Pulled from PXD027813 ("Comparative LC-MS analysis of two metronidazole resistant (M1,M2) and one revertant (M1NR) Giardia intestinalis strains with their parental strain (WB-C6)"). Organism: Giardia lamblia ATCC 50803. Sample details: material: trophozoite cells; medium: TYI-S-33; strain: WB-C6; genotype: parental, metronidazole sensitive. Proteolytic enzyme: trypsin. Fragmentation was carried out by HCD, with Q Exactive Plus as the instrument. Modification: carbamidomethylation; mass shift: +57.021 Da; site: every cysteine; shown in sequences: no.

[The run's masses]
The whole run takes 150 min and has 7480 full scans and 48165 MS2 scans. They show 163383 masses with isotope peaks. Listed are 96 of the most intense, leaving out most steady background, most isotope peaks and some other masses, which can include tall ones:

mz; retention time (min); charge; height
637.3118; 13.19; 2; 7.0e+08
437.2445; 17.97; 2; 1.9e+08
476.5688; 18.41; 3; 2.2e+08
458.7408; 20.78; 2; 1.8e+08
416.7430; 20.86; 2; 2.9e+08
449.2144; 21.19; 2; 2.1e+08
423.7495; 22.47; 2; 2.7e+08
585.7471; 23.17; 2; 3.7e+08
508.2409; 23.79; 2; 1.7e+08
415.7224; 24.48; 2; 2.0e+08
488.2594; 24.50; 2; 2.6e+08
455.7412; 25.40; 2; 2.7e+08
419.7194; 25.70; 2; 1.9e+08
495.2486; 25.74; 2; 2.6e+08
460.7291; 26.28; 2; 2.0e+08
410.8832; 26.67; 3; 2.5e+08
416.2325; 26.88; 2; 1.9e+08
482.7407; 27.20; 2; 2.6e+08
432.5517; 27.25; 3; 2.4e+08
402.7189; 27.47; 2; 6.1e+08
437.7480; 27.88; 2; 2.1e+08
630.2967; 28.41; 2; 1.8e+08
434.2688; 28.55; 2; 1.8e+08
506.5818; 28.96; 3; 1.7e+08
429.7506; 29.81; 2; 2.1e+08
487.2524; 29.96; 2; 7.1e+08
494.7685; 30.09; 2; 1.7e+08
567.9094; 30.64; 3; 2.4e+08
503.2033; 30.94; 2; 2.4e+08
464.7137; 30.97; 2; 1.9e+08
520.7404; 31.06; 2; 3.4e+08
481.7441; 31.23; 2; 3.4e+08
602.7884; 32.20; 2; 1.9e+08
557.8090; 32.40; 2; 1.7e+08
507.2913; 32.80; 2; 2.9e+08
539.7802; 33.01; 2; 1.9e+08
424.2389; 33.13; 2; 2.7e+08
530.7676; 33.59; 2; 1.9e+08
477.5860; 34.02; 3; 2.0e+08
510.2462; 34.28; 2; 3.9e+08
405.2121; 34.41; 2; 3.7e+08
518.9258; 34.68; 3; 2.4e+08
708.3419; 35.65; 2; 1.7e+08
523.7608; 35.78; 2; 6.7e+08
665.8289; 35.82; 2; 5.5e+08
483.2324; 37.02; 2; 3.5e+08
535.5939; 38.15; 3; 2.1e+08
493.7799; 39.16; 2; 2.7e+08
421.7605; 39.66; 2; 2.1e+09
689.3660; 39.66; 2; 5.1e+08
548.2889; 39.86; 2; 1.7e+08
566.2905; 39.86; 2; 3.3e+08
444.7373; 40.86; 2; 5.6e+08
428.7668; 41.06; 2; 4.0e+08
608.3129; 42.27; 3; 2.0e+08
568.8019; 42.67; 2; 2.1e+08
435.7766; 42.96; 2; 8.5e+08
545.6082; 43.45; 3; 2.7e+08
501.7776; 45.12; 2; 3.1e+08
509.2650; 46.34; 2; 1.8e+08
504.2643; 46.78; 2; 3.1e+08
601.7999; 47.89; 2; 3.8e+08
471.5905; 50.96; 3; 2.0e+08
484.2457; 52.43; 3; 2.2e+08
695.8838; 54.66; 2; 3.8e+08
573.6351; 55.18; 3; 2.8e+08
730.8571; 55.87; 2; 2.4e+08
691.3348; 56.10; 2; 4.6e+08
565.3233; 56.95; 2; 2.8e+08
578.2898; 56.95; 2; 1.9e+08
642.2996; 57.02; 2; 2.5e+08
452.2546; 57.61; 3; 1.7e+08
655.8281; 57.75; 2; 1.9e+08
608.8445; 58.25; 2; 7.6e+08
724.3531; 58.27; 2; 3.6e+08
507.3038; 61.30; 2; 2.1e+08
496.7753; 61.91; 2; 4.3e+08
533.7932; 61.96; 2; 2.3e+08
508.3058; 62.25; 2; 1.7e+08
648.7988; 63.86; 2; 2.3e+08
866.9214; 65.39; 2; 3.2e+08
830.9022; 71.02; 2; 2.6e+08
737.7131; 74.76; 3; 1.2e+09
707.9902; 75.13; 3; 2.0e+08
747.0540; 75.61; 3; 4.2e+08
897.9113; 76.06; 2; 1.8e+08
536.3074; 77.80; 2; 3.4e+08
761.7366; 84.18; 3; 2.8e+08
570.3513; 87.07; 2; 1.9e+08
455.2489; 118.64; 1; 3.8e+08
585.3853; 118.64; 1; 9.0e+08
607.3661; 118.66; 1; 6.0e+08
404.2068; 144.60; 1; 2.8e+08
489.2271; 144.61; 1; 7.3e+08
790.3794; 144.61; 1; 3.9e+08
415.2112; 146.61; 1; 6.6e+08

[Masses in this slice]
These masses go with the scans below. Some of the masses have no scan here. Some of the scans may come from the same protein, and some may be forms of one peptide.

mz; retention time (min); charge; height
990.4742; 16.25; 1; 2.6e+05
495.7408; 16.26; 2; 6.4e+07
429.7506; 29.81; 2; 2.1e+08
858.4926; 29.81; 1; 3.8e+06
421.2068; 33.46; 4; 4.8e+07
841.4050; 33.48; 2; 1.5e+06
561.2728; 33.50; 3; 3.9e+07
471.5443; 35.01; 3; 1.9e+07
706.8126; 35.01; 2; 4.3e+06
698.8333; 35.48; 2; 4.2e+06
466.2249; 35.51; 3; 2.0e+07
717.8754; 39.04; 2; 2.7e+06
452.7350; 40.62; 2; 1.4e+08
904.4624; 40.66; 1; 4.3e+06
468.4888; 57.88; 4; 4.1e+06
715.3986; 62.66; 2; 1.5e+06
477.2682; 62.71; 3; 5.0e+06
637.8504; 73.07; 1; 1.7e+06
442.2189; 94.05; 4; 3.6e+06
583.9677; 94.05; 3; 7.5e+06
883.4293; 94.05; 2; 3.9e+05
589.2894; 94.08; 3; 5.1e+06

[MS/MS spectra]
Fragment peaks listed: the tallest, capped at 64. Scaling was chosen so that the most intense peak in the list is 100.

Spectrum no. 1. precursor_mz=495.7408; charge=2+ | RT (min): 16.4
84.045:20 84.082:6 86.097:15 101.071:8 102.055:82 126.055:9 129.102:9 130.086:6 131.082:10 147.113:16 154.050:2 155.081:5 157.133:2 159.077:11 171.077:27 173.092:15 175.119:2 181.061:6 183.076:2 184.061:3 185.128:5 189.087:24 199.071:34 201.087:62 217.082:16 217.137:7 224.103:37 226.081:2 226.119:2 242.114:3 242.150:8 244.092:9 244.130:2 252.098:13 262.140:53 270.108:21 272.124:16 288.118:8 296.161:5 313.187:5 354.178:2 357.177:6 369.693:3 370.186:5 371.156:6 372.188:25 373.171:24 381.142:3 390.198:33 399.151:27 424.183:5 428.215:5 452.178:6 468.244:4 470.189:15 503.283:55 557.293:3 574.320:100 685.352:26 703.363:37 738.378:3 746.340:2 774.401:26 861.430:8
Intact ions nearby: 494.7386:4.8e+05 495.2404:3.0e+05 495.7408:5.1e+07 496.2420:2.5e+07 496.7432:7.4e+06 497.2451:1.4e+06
Peptide: ESAEALQDK
Reliability: confident
Next best: none
Peak identities:
- 147.113: y(1)
- 262.140: y(2)
- 390.198: y(3)
- 503.283: y(4)
- 574.320: y(5)
- 703.363: y(6)
- 774.401: y(7)
- 861.430: y(8)
- 217.082: b(2)
- 288.118: b(3)
- 129.102: y(1)-H2O
- 130.086: y(1)-NH3
- 244.130: y(2)-H2O
- 372.188: y(3)-H2O
- 373.171: y(3)-NH3
- 557.293: y(5)-NH3
- 685.352: y(6)-H2O
- 199.071: b(2)-H2O
- 270.108: b(3)-H2O
- 399.151: b(4)-H2O
- 470.189: b(5)-H2O
- 102.055: a(1)
- 189.087: a(2)
- 131.082: SA-CO internal
- 157.133: AL-CO internal
- 159.077: SA internal
- 173.092: AE-CO internal
- 183.076: AE-H2O internal
- 185.128: AL internal
- 201.087: AE internal
- 242.150: LQ internal
- 244.092: QD internal
- 272.124: AEA internal
- 313.187: ALQ internal
- 357.177: LQD internal
- 428.215: ALQD internal
- 84.045: immonium E-H2O
- 84.082: immonium K-NH3
- 86.097: immonium L/I
- 101.071: immonium Q

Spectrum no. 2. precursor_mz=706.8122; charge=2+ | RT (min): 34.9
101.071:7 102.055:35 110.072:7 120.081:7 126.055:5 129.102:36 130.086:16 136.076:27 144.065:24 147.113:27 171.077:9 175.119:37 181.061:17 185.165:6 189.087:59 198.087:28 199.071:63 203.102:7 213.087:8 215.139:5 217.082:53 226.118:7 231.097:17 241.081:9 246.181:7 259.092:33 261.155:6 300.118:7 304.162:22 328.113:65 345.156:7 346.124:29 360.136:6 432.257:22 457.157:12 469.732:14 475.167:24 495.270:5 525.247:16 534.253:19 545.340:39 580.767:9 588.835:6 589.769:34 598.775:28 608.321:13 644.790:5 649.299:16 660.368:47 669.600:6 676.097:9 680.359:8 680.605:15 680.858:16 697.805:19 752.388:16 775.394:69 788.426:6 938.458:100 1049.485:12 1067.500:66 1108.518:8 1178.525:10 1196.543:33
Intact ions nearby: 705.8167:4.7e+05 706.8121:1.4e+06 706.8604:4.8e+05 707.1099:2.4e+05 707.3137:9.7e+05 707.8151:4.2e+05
Peptide: DTEEYDDLKER
Reliability: confident
Next best: none
Peak identities:
- 175.119: y(1)
- 304.162: y(2)
- 432.257: y(3)
- 545.340: y(4)
- 660.368: y(5)
- 775.394: y(6)
- 938.458: y(7)
- 469.732: y(7)(2+)
- 1067.500: y(8)
- 534.253: y(8)(2+)
- 1196.543: y(9)
- 598.775: y(9)(2+)
- 649.299: y(10)(2+)
- 217.082: b(2)
- 346.124: b(3)
- 475.167: b(4)
- 1049.485: y(8)-H2O
- 525.247: y(8)-H2O(2+)
- 1178.525: y(9)-H2O
- 589.769: y(9)-H2O(2+)
- 199.071: b(2)-H2O
- 328.113: b(3)-H2O
- 457.157: b(4)-H2O
- 189.087: a(2)
- 697.805: precursor-H2O(2+)
- 203.102: TE-CO internal
- 213.087: TE-H2O internal
- 231.097: TE internal
- 241.081: EE-H2O internal
- 259.092: EE internal
- 102.055: immonium E
- 136.076: immonium Y

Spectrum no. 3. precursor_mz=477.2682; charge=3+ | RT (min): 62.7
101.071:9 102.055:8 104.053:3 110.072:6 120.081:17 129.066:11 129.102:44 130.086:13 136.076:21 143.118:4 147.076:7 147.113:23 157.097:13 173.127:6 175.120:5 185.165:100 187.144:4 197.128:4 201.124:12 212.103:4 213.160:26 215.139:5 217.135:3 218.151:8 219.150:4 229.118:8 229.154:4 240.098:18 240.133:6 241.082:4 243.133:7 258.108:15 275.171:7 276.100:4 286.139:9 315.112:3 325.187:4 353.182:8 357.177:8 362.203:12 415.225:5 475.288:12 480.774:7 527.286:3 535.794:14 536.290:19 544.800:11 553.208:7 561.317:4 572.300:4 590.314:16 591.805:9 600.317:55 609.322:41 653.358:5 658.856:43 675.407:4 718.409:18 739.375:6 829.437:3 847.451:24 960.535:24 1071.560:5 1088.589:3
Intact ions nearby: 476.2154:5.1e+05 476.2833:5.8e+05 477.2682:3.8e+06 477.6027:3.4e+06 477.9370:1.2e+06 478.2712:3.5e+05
Peptide: LVEQLEKDLSGAK
Reliability: confident
Next best: none
Peak identities:
- 147.113: y(1)
- 218.151: y(2)
- 275.171: y(3)
- 362.203: y(4)
- 475.288: y(5)
- 590.314: y(6)
- 718.409: y(7)
- 847.451: y(8)
- 960.535: y(9)
- 480.774: y(9)(2+)
- 1088.589: y(10)
- 544.800: y(10)(2+)
- 609.322: y(11)(2+)
- 658.856: y(12)(2+)
- 213.160: b(2)
- 129.102: y(1)-H2O
- 130.086: y(1)-NH3
- 201.124: y(2)-NH3
- 572.300: y(6)-H2O
- 829.437: y(8)-H2O
- 415.225: y(8)-H2O(2+)
- 1071.560: y(10)-NH3
- 535.794: y(10)-H2O(2+)
- 536.290: y(10)-NH3(2+)
- 600.317: y(11)-H2O(2+)
- 185.165: a(2)
- 129.066: GA internal
- 215.139: LE-CO internal
- 229.118: VE internal
- 240.098: EQ-H2O internal
- 243.133: LE internal
- 258.108: EQ internal
- 357.177: VEQ internal
- 101.071: immonium Q
- 102.055: immonium E

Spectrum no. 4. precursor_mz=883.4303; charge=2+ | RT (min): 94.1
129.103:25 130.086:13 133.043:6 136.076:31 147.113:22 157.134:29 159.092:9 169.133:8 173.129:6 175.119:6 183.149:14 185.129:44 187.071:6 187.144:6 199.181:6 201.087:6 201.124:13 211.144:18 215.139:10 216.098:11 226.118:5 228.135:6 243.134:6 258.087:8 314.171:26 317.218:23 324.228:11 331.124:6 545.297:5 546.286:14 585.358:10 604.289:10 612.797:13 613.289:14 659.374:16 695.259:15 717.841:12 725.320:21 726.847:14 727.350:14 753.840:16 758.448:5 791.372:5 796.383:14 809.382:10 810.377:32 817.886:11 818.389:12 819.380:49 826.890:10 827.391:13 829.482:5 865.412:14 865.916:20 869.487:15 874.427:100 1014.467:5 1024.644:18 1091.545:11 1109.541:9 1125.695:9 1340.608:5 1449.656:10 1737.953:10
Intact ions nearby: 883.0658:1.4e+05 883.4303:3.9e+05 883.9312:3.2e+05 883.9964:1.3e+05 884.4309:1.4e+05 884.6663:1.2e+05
Peptide: IAELDDEIAVLNDGLK and a calcium ion in place of two protons (+37.947 Da), position not fixed by the fragments
Reliability: fairly confident
Next best: none
Peak identities:
- 147.113: y(1)
- 317.218: y(3)
- 546.286: y(5)
- 659.374: y(6)
- 758.448: y(7)
- 829.482: y(8)
- 1109.541: y(10)
- 612.797: y(11)(2+)
- 726.847: y(13)(2+)
- 791.372: y(14)(2+)
- 826.890: y(15)(2+)
- 185.129: b(2)
- 314.171: b(3)
- 1449.656: b(13)
- 129.103: y(1)-H2O
- 130.086: y(1)-NH3
- 1091.545: y(10)-H2O
- 604.289: y(11)-NH3(2+)
- 717.841: y(13)-H2O(2+)
- 817.886: y(15)-H2O(2+)
- 818.389: y(15)-NH3(2+)
- 157.134: a(2)
- 874.427: precursor-H2O(2+)
- 201.087: AE internal
- 215.139: EL-CO internal
- 228.135: LN internal
- 243.134: EL internal
- 727.350: y(13)(2+) isotope
- 827.391: y(15)(2+) isotope

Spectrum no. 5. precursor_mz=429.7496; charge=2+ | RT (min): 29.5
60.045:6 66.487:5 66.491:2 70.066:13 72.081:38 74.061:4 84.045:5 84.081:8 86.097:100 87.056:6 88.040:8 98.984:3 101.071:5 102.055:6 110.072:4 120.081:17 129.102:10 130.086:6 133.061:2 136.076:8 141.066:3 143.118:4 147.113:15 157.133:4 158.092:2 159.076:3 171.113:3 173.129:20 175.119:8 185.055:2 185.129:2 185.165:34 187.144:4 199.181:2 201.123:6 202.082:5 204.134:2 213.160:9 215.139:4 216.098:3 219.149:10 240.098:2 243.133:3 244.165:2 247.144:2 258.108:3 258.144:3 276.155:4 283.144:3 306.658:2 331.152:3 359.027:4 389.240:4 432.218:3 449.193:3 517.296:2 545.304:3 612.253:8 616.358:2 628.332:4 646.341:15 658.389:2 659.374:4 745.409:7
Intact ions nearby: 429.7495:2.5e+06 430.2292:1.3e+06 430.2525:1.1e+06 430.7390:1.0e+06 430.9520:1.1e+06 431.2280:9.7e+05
Against scan 3, the neutral mass is about 571.30 Da lighter. Recurring here: scan 3's b(2) and y(1). Shifted by that mass: scan 3's y(8) to 276.155 (y(2) here), y(9) to 389.240 (y(3) here), y(10) to 517.296 (y(4) here).
Peptide: LVEQLEK
Reliability: confident
Next best: none
Peak identities:
- 147.113: y(1)
- 276.155: y(2)
- 389.240: y(3)
- 517.296: y(4)
- 646.341: y(5)
- 745.409: y(6)
- 213.160: b(2)
- 129.102: y(1)-H2O
- 130.086: y(1)-NH3
- 258.144: y(2)-H2O
- 628.332: y(5)-H2O
- 185.165: a(2)
- 215.139: LE-CO internal
- 240.098: EQ-H2O internal
- 243.133: LE internal
- 258.108: EQ internal
- 72.081: immonium V
- 84.045: immonium E-H2O
- 84.081: immonium K-NH3
- 86.097: immonium L/I
- 101.071: immonium Q
- 102.055: immonium E

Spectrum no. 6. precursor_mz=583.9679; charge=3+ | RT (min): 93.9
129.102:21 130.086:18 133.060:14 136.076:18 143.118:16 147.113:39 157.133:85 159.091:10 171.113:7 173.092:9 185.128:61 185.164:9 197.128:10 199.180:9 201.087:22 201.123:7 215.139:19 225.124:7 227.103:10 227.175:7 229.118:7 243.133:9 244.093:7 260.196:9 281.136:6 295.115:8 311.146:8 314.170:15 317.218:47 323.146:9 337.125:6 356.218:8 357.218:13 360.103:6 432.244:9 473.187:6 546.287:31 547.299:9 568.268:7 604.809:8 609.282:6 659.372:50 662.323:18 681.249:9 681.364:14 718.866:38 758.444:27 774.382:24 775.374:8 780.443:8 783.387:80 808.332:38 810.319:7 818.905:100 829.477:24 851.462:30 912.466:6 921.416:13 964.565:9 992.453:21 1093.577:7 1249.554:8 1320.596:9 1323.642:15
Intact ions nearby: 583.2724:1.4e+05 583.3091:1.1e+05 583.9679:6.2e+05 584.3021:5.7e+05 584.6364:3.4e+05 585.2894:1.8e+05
Peptide: no reliable match

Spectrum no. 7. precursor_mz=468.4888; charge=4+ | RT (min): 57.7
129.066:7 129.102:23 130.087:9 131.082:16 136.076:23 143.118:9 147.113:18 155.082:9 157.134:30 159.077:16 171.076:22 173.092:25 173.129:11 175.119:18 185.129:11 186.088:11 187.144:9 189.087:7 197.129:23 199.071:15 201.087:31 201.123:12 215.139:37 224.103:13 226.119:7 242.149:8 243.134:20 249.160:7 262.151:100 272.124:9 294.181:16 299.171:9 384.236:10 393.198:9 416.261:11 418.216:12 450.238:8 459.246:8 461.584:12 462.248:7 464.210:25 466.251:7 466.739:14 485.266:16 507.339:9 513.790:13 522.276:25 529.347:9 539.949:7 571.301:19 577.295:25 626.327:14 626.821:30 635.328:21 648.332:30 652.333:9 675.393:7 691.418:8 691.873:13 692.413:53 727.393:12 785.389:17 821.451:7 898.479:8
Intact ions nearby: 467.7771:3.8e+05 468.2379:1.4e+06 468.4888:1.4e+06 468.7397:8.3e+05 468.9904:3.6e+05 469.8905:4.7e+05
Peptide: ESAEALQDKLHALSDSR selected as M+1
Reliability: confident
Next best: none
Peak identities:
- 175.119: y(1)
- 262.151: y(2)
- 464.210: y(4)
- 577.295: y(5)
- 648.332: y(6)
- 785.389: y(7)
- 393.198: y(7)(2+)
- 898.479: y(8)
- 513.790: y(9)(2+)
- 571.301: y(10)(2+)
- 635.328: y(11)(2+)
- 691.873: y(12)(2+)
- 461.584: y(12)(3+)
- 727.393: y(13)(2+)
- 485.266: y(13)(3+)
- 626.327: y(11)-H2O(2+)
- 626.821: y(11)-NH3(2+)
- 199.071: b(2)-H2O
- 189.087: a(2)
- 272.124: AEA internal

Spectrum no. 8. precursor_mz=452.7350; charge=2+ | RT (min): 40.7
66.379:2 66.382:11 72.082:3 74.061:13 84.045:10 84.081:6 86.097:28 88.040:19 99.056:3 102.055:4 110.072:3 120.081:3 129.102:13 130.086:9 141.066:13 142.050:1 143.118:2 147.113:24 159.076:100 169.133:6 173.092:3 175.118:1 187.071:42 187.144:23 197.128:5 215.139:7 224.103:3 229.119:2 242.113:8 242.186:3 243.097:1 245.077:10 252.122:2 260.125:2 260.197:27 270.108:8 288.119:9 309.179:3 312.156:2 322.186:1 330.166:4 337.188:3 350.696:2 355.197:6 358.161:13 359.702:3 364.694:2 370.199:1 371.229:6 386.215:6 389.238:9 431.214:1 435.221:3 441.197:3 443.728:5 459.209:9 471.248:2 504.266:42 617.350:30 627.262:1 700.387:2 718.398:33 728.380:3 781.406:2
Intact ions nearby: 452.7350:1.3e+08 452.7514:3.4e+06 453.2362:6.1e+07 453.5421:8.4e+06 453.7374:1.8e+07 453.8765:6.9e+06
Peptide: DATIDELK
Reliability: confident
Next best: none
Peak identities:
- 147.113: y(1)
- 260.197: y(2)
- 389.238: y(3)
- 504.266: y(4)
- 617.350: y(5)
- 309.179: y(5)(2+)
- 718.398: y(6)
- 359.702: y(6)(2+)
- 187.071: b(2)
- 288.119: b(3)
- 129.102: y(1)-H2O
- 130.086: y(1)-NH3
- 242.186: y(2)-H2O
- 371.229: y(3)-H2O
- 700.387: y(6)-H2O
- 350.696: y(6)-H2O(2+)
- 386.215: y(7)-H2O(2+)
- 270.108: b(3)-H2O
- 627.262: b(6)-H2O
- 88.040: a(1)
- 159.076: a(2)
- 260.125: a(3)
- 443.728: precursor-H2O(2+)
- 173.092: AT internal
- 187.144: TI-CO internal
- 197.128: TI-H2O internal
- 215.139: TI internal
- 229.119: ID internal
- 245.077: DE internal
- 312.156: TID-H2O internal
- 330.166: TID internal
- 358.161: IDE internal
- 459.209: TIDE internal
- 471.248: IDEL internal
- 74.061: immonium T
- 84.045: immonium E-H2O
- 84.081: immonium K-NH3
- 86.097: immonium L/I
- 102.055: immonium E

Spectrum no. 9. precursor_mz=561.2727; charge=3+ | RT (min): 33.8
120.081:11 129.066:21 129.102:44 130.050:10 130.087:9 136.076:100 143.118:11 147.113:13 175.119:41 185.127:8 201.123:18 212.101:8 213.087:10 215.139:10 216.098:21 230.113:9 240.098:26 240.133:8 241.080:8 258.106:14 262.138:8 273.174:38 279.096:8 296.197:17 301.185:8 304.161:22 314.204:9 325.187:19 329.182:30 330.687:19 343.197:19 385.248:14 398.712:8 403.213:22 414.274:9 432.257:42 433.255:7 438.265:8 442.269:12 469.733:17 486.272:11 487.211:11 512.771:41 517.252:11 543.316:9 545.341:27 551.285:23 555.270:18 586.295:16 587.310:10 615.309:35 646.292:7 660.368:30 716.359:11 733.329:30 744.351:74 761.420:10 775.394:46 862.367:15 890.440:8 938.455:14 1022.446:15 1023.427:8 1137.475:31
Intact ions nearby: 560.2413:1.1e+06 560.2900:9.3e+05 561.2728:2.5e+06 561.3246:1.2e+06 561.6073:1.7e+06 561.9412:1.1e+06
Relative to scan 2, the neutral mass is about 269.19 Da heavier. Recurring here: scan 2's y(1), y(2), y(3), y(4), y(5), y(6), y(7) and y(7)(2+). Moved by the same mass: that scan's b(2) to 486.272 (b(4) here), b(3) to 615.309 (b(5) here), b(4) to 744.351 (b(6) here).
Peptide: LRDTEEYDDLKER
Reliability: confident
Next best: none
Peak identities:
- 175.119: y(1)
- 304.161: y(2)
- 432.257: y(3)
- 545.341: y(4)
- 273.174: y(4)(2+)
- 660.368: y(5)
- 330.687: y(5)(2+)
- 775.394: y(6)
- 938.455: y(7)
- 469.733: y(7)(2+)
- 486.272: b(4)
- 615.309: b(5)
- 744.351: b(6)
- 1022.446: b(8)
- 1137.475: b(9)
- 716.359: a(6)
- 555.270: precursor-H2O(3+)
- 279.096: YD internal
- 136.076: immonium Y

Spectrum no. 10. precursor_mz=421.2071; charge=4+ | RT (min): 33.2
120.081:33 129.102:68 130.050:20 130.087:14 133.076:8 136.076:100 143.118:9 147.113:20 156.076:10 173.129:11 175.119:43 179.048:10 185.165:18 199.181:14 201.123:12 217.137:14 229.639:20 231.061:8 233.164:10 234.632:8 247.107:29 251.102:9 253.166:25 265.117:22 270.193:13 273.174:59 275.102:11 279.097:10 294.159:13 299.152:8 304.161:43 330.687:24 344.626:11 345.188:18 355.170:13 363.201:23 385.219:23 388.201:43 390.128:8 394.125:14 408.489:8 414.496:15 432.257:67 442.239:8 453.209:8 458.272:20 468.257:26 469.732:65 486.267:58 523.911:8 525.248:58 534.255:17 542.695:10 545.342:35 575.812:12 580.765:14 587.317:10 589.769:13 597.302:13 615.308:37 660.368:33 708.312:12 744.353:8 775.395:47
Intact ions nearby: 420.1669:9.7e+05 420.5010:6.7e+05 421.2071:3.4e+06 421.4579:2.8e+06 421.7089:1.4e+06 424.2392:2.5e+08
Same neutral mass as scan 9, at another charge. Shared peaks include scan 9's y(2), y(3), y(4), y(4)(2+), y(5), y(5)(2+), y(6) and y(7)(2+).
Peptide: LRDTEEYDDLKER
Reliability: confident
Next best: none
Peak identities:
- 175.119: y(1)
- 304.161: y(2)
- 432.257: y(3)
- 545.342: y(4)
- 273.174: y(4)(2+)
- 660.368: y(5)
- 330.687: y(5)(2+)
- 775.395: y(6)
- 388.201: y(6)(2+)
- 469.732: y(7)(2+)
- 534.255: y(8)(2+)
- 270.193: b(2)
- 385.219: b(3)
- 486.267: b(4)
- 615.308: b(5)
- 744.353: b(6)
- 525.248: y(8)-H2O(2+)
- 589.769: y(9)-H2O(2+)
- 253.166: b(2)-NH3
- 468.257: b(4)-H2O
- 234.632: b(4)-H2O(2+)
- 597.302: b(5)-H2O
- 299.152: b(5)-H2O(2+)
- 458.272: a(4)
- 587.317: a(5)
- 231.061: DD internal
- 251.102: YD-CO internal
- 279.097: YD internal
- 394.125: YDD internal
- 136.076: immonium Y

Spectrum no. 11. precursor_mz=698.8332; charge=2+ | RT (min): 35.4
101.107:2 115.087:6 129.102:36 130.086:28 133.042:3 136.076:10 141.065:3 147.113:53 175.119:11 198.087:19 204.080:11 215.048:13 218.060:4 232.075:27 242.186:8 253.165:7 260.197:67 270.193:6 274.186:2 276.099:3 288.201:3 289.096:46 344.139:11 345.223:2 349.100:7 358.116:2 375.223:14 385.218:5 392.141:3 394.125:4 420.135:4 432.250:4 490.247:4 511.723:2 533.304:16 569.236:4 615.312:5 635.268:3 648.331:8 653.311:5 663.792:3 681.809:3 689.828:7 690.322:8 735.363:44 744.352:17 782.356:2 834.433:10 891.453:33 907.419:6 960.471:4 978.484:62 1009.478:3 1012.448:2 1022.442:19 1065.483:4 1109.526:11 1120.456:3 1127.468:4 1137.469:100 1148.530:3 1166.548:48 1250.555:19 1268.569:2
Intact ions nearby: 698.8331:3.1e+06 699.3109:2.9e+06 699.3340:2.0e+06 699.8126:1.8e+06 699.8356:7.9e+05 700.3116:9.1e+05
Compared with scan 9, the neutral mass is about 285.14 Da lighter. Recurring here: scan 9's b(5), b(6), b(8) and b(9). Shifted by that mass: scan 9's y(3) to 147.113 (y(1) here), y(4) to 260.197 (y(2) here), y(5) to 375.223 (y(3) here), y(6) to 490.247 (y(4) here), y(7) to 653.311 (y(5) here).
Peptide: LRDTEEYDDLK
Reliability: confident
Next best: none
Peak identities:
- 147.113: y(1)
- 260.197: y(2)
- 375.223: y(3)
- 490.247: y(4)
- 653.311: y(5)
- 782.356: y(6)
- 1012.448: y(8)
- 1127.468: y(9)
- 270.193: b(2)
- 385.218: b(3)
- 615.312: b(5)
- 744.352: b(6)
- 907.419: b(7)
- 1022.442: b(8)
- 511.723: b(8)(2+)
- 1137.469: b(9)
- 569.236: b(9)(2+)
- 1250.555: b(10)
- 129.102: y(1)-H2O
- 130.086: y(1)-NH3
- 242.186: y(2)-H2O
- 253.165: b(2)-NH3
- 689.828: precursor-H2O(2+)
- 690.322: precursor-NH3(2+)
- 394.125: YDD internal
- 101.107: immonium K
- 136.076: immonium Y

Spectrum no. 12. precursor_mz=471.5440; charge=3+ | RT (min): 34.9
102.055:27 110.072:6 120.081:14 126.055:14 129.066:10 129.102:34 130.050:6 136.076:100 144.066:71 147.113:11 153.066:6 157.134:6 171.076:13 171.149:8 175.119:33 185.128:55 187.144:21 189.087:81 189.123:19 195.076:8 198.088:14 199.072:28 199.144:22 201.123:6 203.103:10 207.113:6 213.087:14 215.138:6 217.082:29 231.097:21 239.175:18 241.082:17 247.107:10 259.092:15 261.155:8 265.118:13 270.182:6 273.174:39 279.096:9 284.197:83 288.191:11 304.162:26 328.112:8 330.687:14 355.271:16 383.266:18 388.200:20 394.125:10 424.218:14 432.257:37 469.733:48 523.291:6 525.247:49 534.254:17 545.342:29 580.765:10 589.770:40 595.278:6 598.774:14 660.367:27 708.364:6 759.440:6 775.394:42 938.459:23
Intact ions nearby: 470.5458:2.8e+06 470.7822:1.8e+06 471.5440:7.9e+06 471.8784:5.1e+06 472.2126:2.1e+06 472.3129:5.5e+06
The same neutral mass as scan 2, at another charge and at about the same time. Recurring here: scan 2's y(3), y(4), y(5), y(6), y(7), y(7)(2+), y(8)(2+) and y(9)(2+).
Peptide: DTEEYDDLKER
Reliability: confident
Next best: none
Peak identities:
- 175.119: y(1)
- 304.162: y(2)
- 432.257: y(3)
- 545.342: y(4)
- 273.174: y(4)(2+)
- 660.367: y(5)
- 330.687: y(5)(2+)
- 775.394: y(6)
- 388.200: y(6)(2+)
- 938.459: y(7)
- 469.733: y(7)(2+)
- 534.254: y(8)(2+)
- 598.774: y(9)(2+)
- 217.082: b(2)
- 525.247: y(8)-H2O(2+)
- 589.770: y(9)-H2O(2+)
- 199.072: b(2)-H2O
- 328.112: b(3)-H2O
- 189.087: a(2)
- 203.103: TE-CO internal
- 213.087: TE-H2O internal
- 231.097: TE internal
- 241.082: EE-H2O internal
- 259.092: EE internal
- 279.096: YD internal
- 394.125: YDD internal
- 102.055: immonium E
- 136.076: immonium Y

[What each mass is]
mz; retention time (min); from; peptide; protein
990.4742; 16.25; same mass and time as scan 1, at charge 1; ESAEALQDK; Axoneme-associated protein GASP-180 (A0A644EY22)
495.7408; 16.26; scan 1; ESAEALQDK; Axoneme-associated protein GASP-180 (A0A644EY22)
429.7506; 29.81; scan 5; LVEQLEK; Axoneme-associated protein GASP-180 (A0A644EY22)
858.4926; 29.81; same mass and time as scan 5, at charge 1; LVEQLEK; Axoneme-associated protein GASP-180 (A0A644EY22)
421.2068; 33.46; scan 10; LRDTEEYDDLKER; Axoneme-associated protein GASP-180 (A0A644EY22)
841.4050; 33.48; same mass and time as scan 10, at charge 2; LRDTEEYDDLKER; Axoneme-associated protein GASP-180 (A0A644EY22)
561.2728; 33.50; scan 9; LRDTEEYDDLKER; Axoneme-associated protein GASP-180 (A0A644EY22)
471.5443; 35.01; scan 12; DTEEYDDLKER; Axoneme-associated protein GASP-180 (A0A644EY22)
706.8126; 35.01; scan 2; DTEEYDDLKER; Axoneme-associated protein GASP-180 (A0A644EY22)
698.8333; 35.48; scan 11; LRDTEEYDDLK; Axoneme-associated protein GASP-180 (A0A644EY22)
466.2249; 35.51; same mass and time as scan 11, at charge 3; LRDTEEYDDLK; Axoneme-associated protein GASP-180 (A0A644EY22)
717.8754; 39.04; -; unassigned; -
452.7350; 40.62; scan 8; DATIDELK; Axoneme-associated protein GASP-180 (A0A644EY22)
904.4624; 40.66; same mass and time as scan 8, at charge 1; DATIDELK; Axoneme-associated protein GASP-180 (A0A644EY22)
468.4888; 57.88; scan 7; ESAEALQDKLHALSDSR selected as M+1; Axoneme-associated protein GASP-180 (A0A644EY22)
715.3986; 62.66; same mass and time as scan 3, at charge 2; LVEQLEKDLSGAK; Axoneme-associated protein GASP-180 (A0A644EY22)
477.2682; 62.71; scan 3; LVEQLEKDLSGAK; Axoneme-associated protein GASP-180 (A0A644EY22)
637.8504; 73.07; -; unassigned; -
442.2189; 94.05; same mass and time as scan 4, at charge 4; IAELDDEIAVLNDGLK plus a calcium ion in place of two protons (+37.947 Da), site not determined; Axoneme-associated protein GASP-180 (A0A644EY22)
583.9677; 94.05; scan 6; unassigned; -
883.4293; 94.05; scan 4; IAELDDEIAVLNDGLK and a calcium ion in place of two protons (+37.947 Da), position not fixed by the fragments; Axoneme-associated protein GASP-180 (A0A644EY22)
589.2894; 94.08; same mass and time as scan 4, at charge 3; IAELDDEIAVLNDGLK plus a calcium ion in place of two protons (+37.947 Da), site not determined; Axoneme-associated protein GASP-180 (A0A644EY22)

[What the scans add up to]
- Scans 1, 2, 3, 4, 5, 7, 8, 9, 10, 11 and 12: 9 peptides of Axoneme-associated protein GASP-180 (GL50803_0061565, A0A644EY22). These scans cover residues 1286-1302, 1311-1323, 1330-1337 and 1340-1368 of its 1627 residues.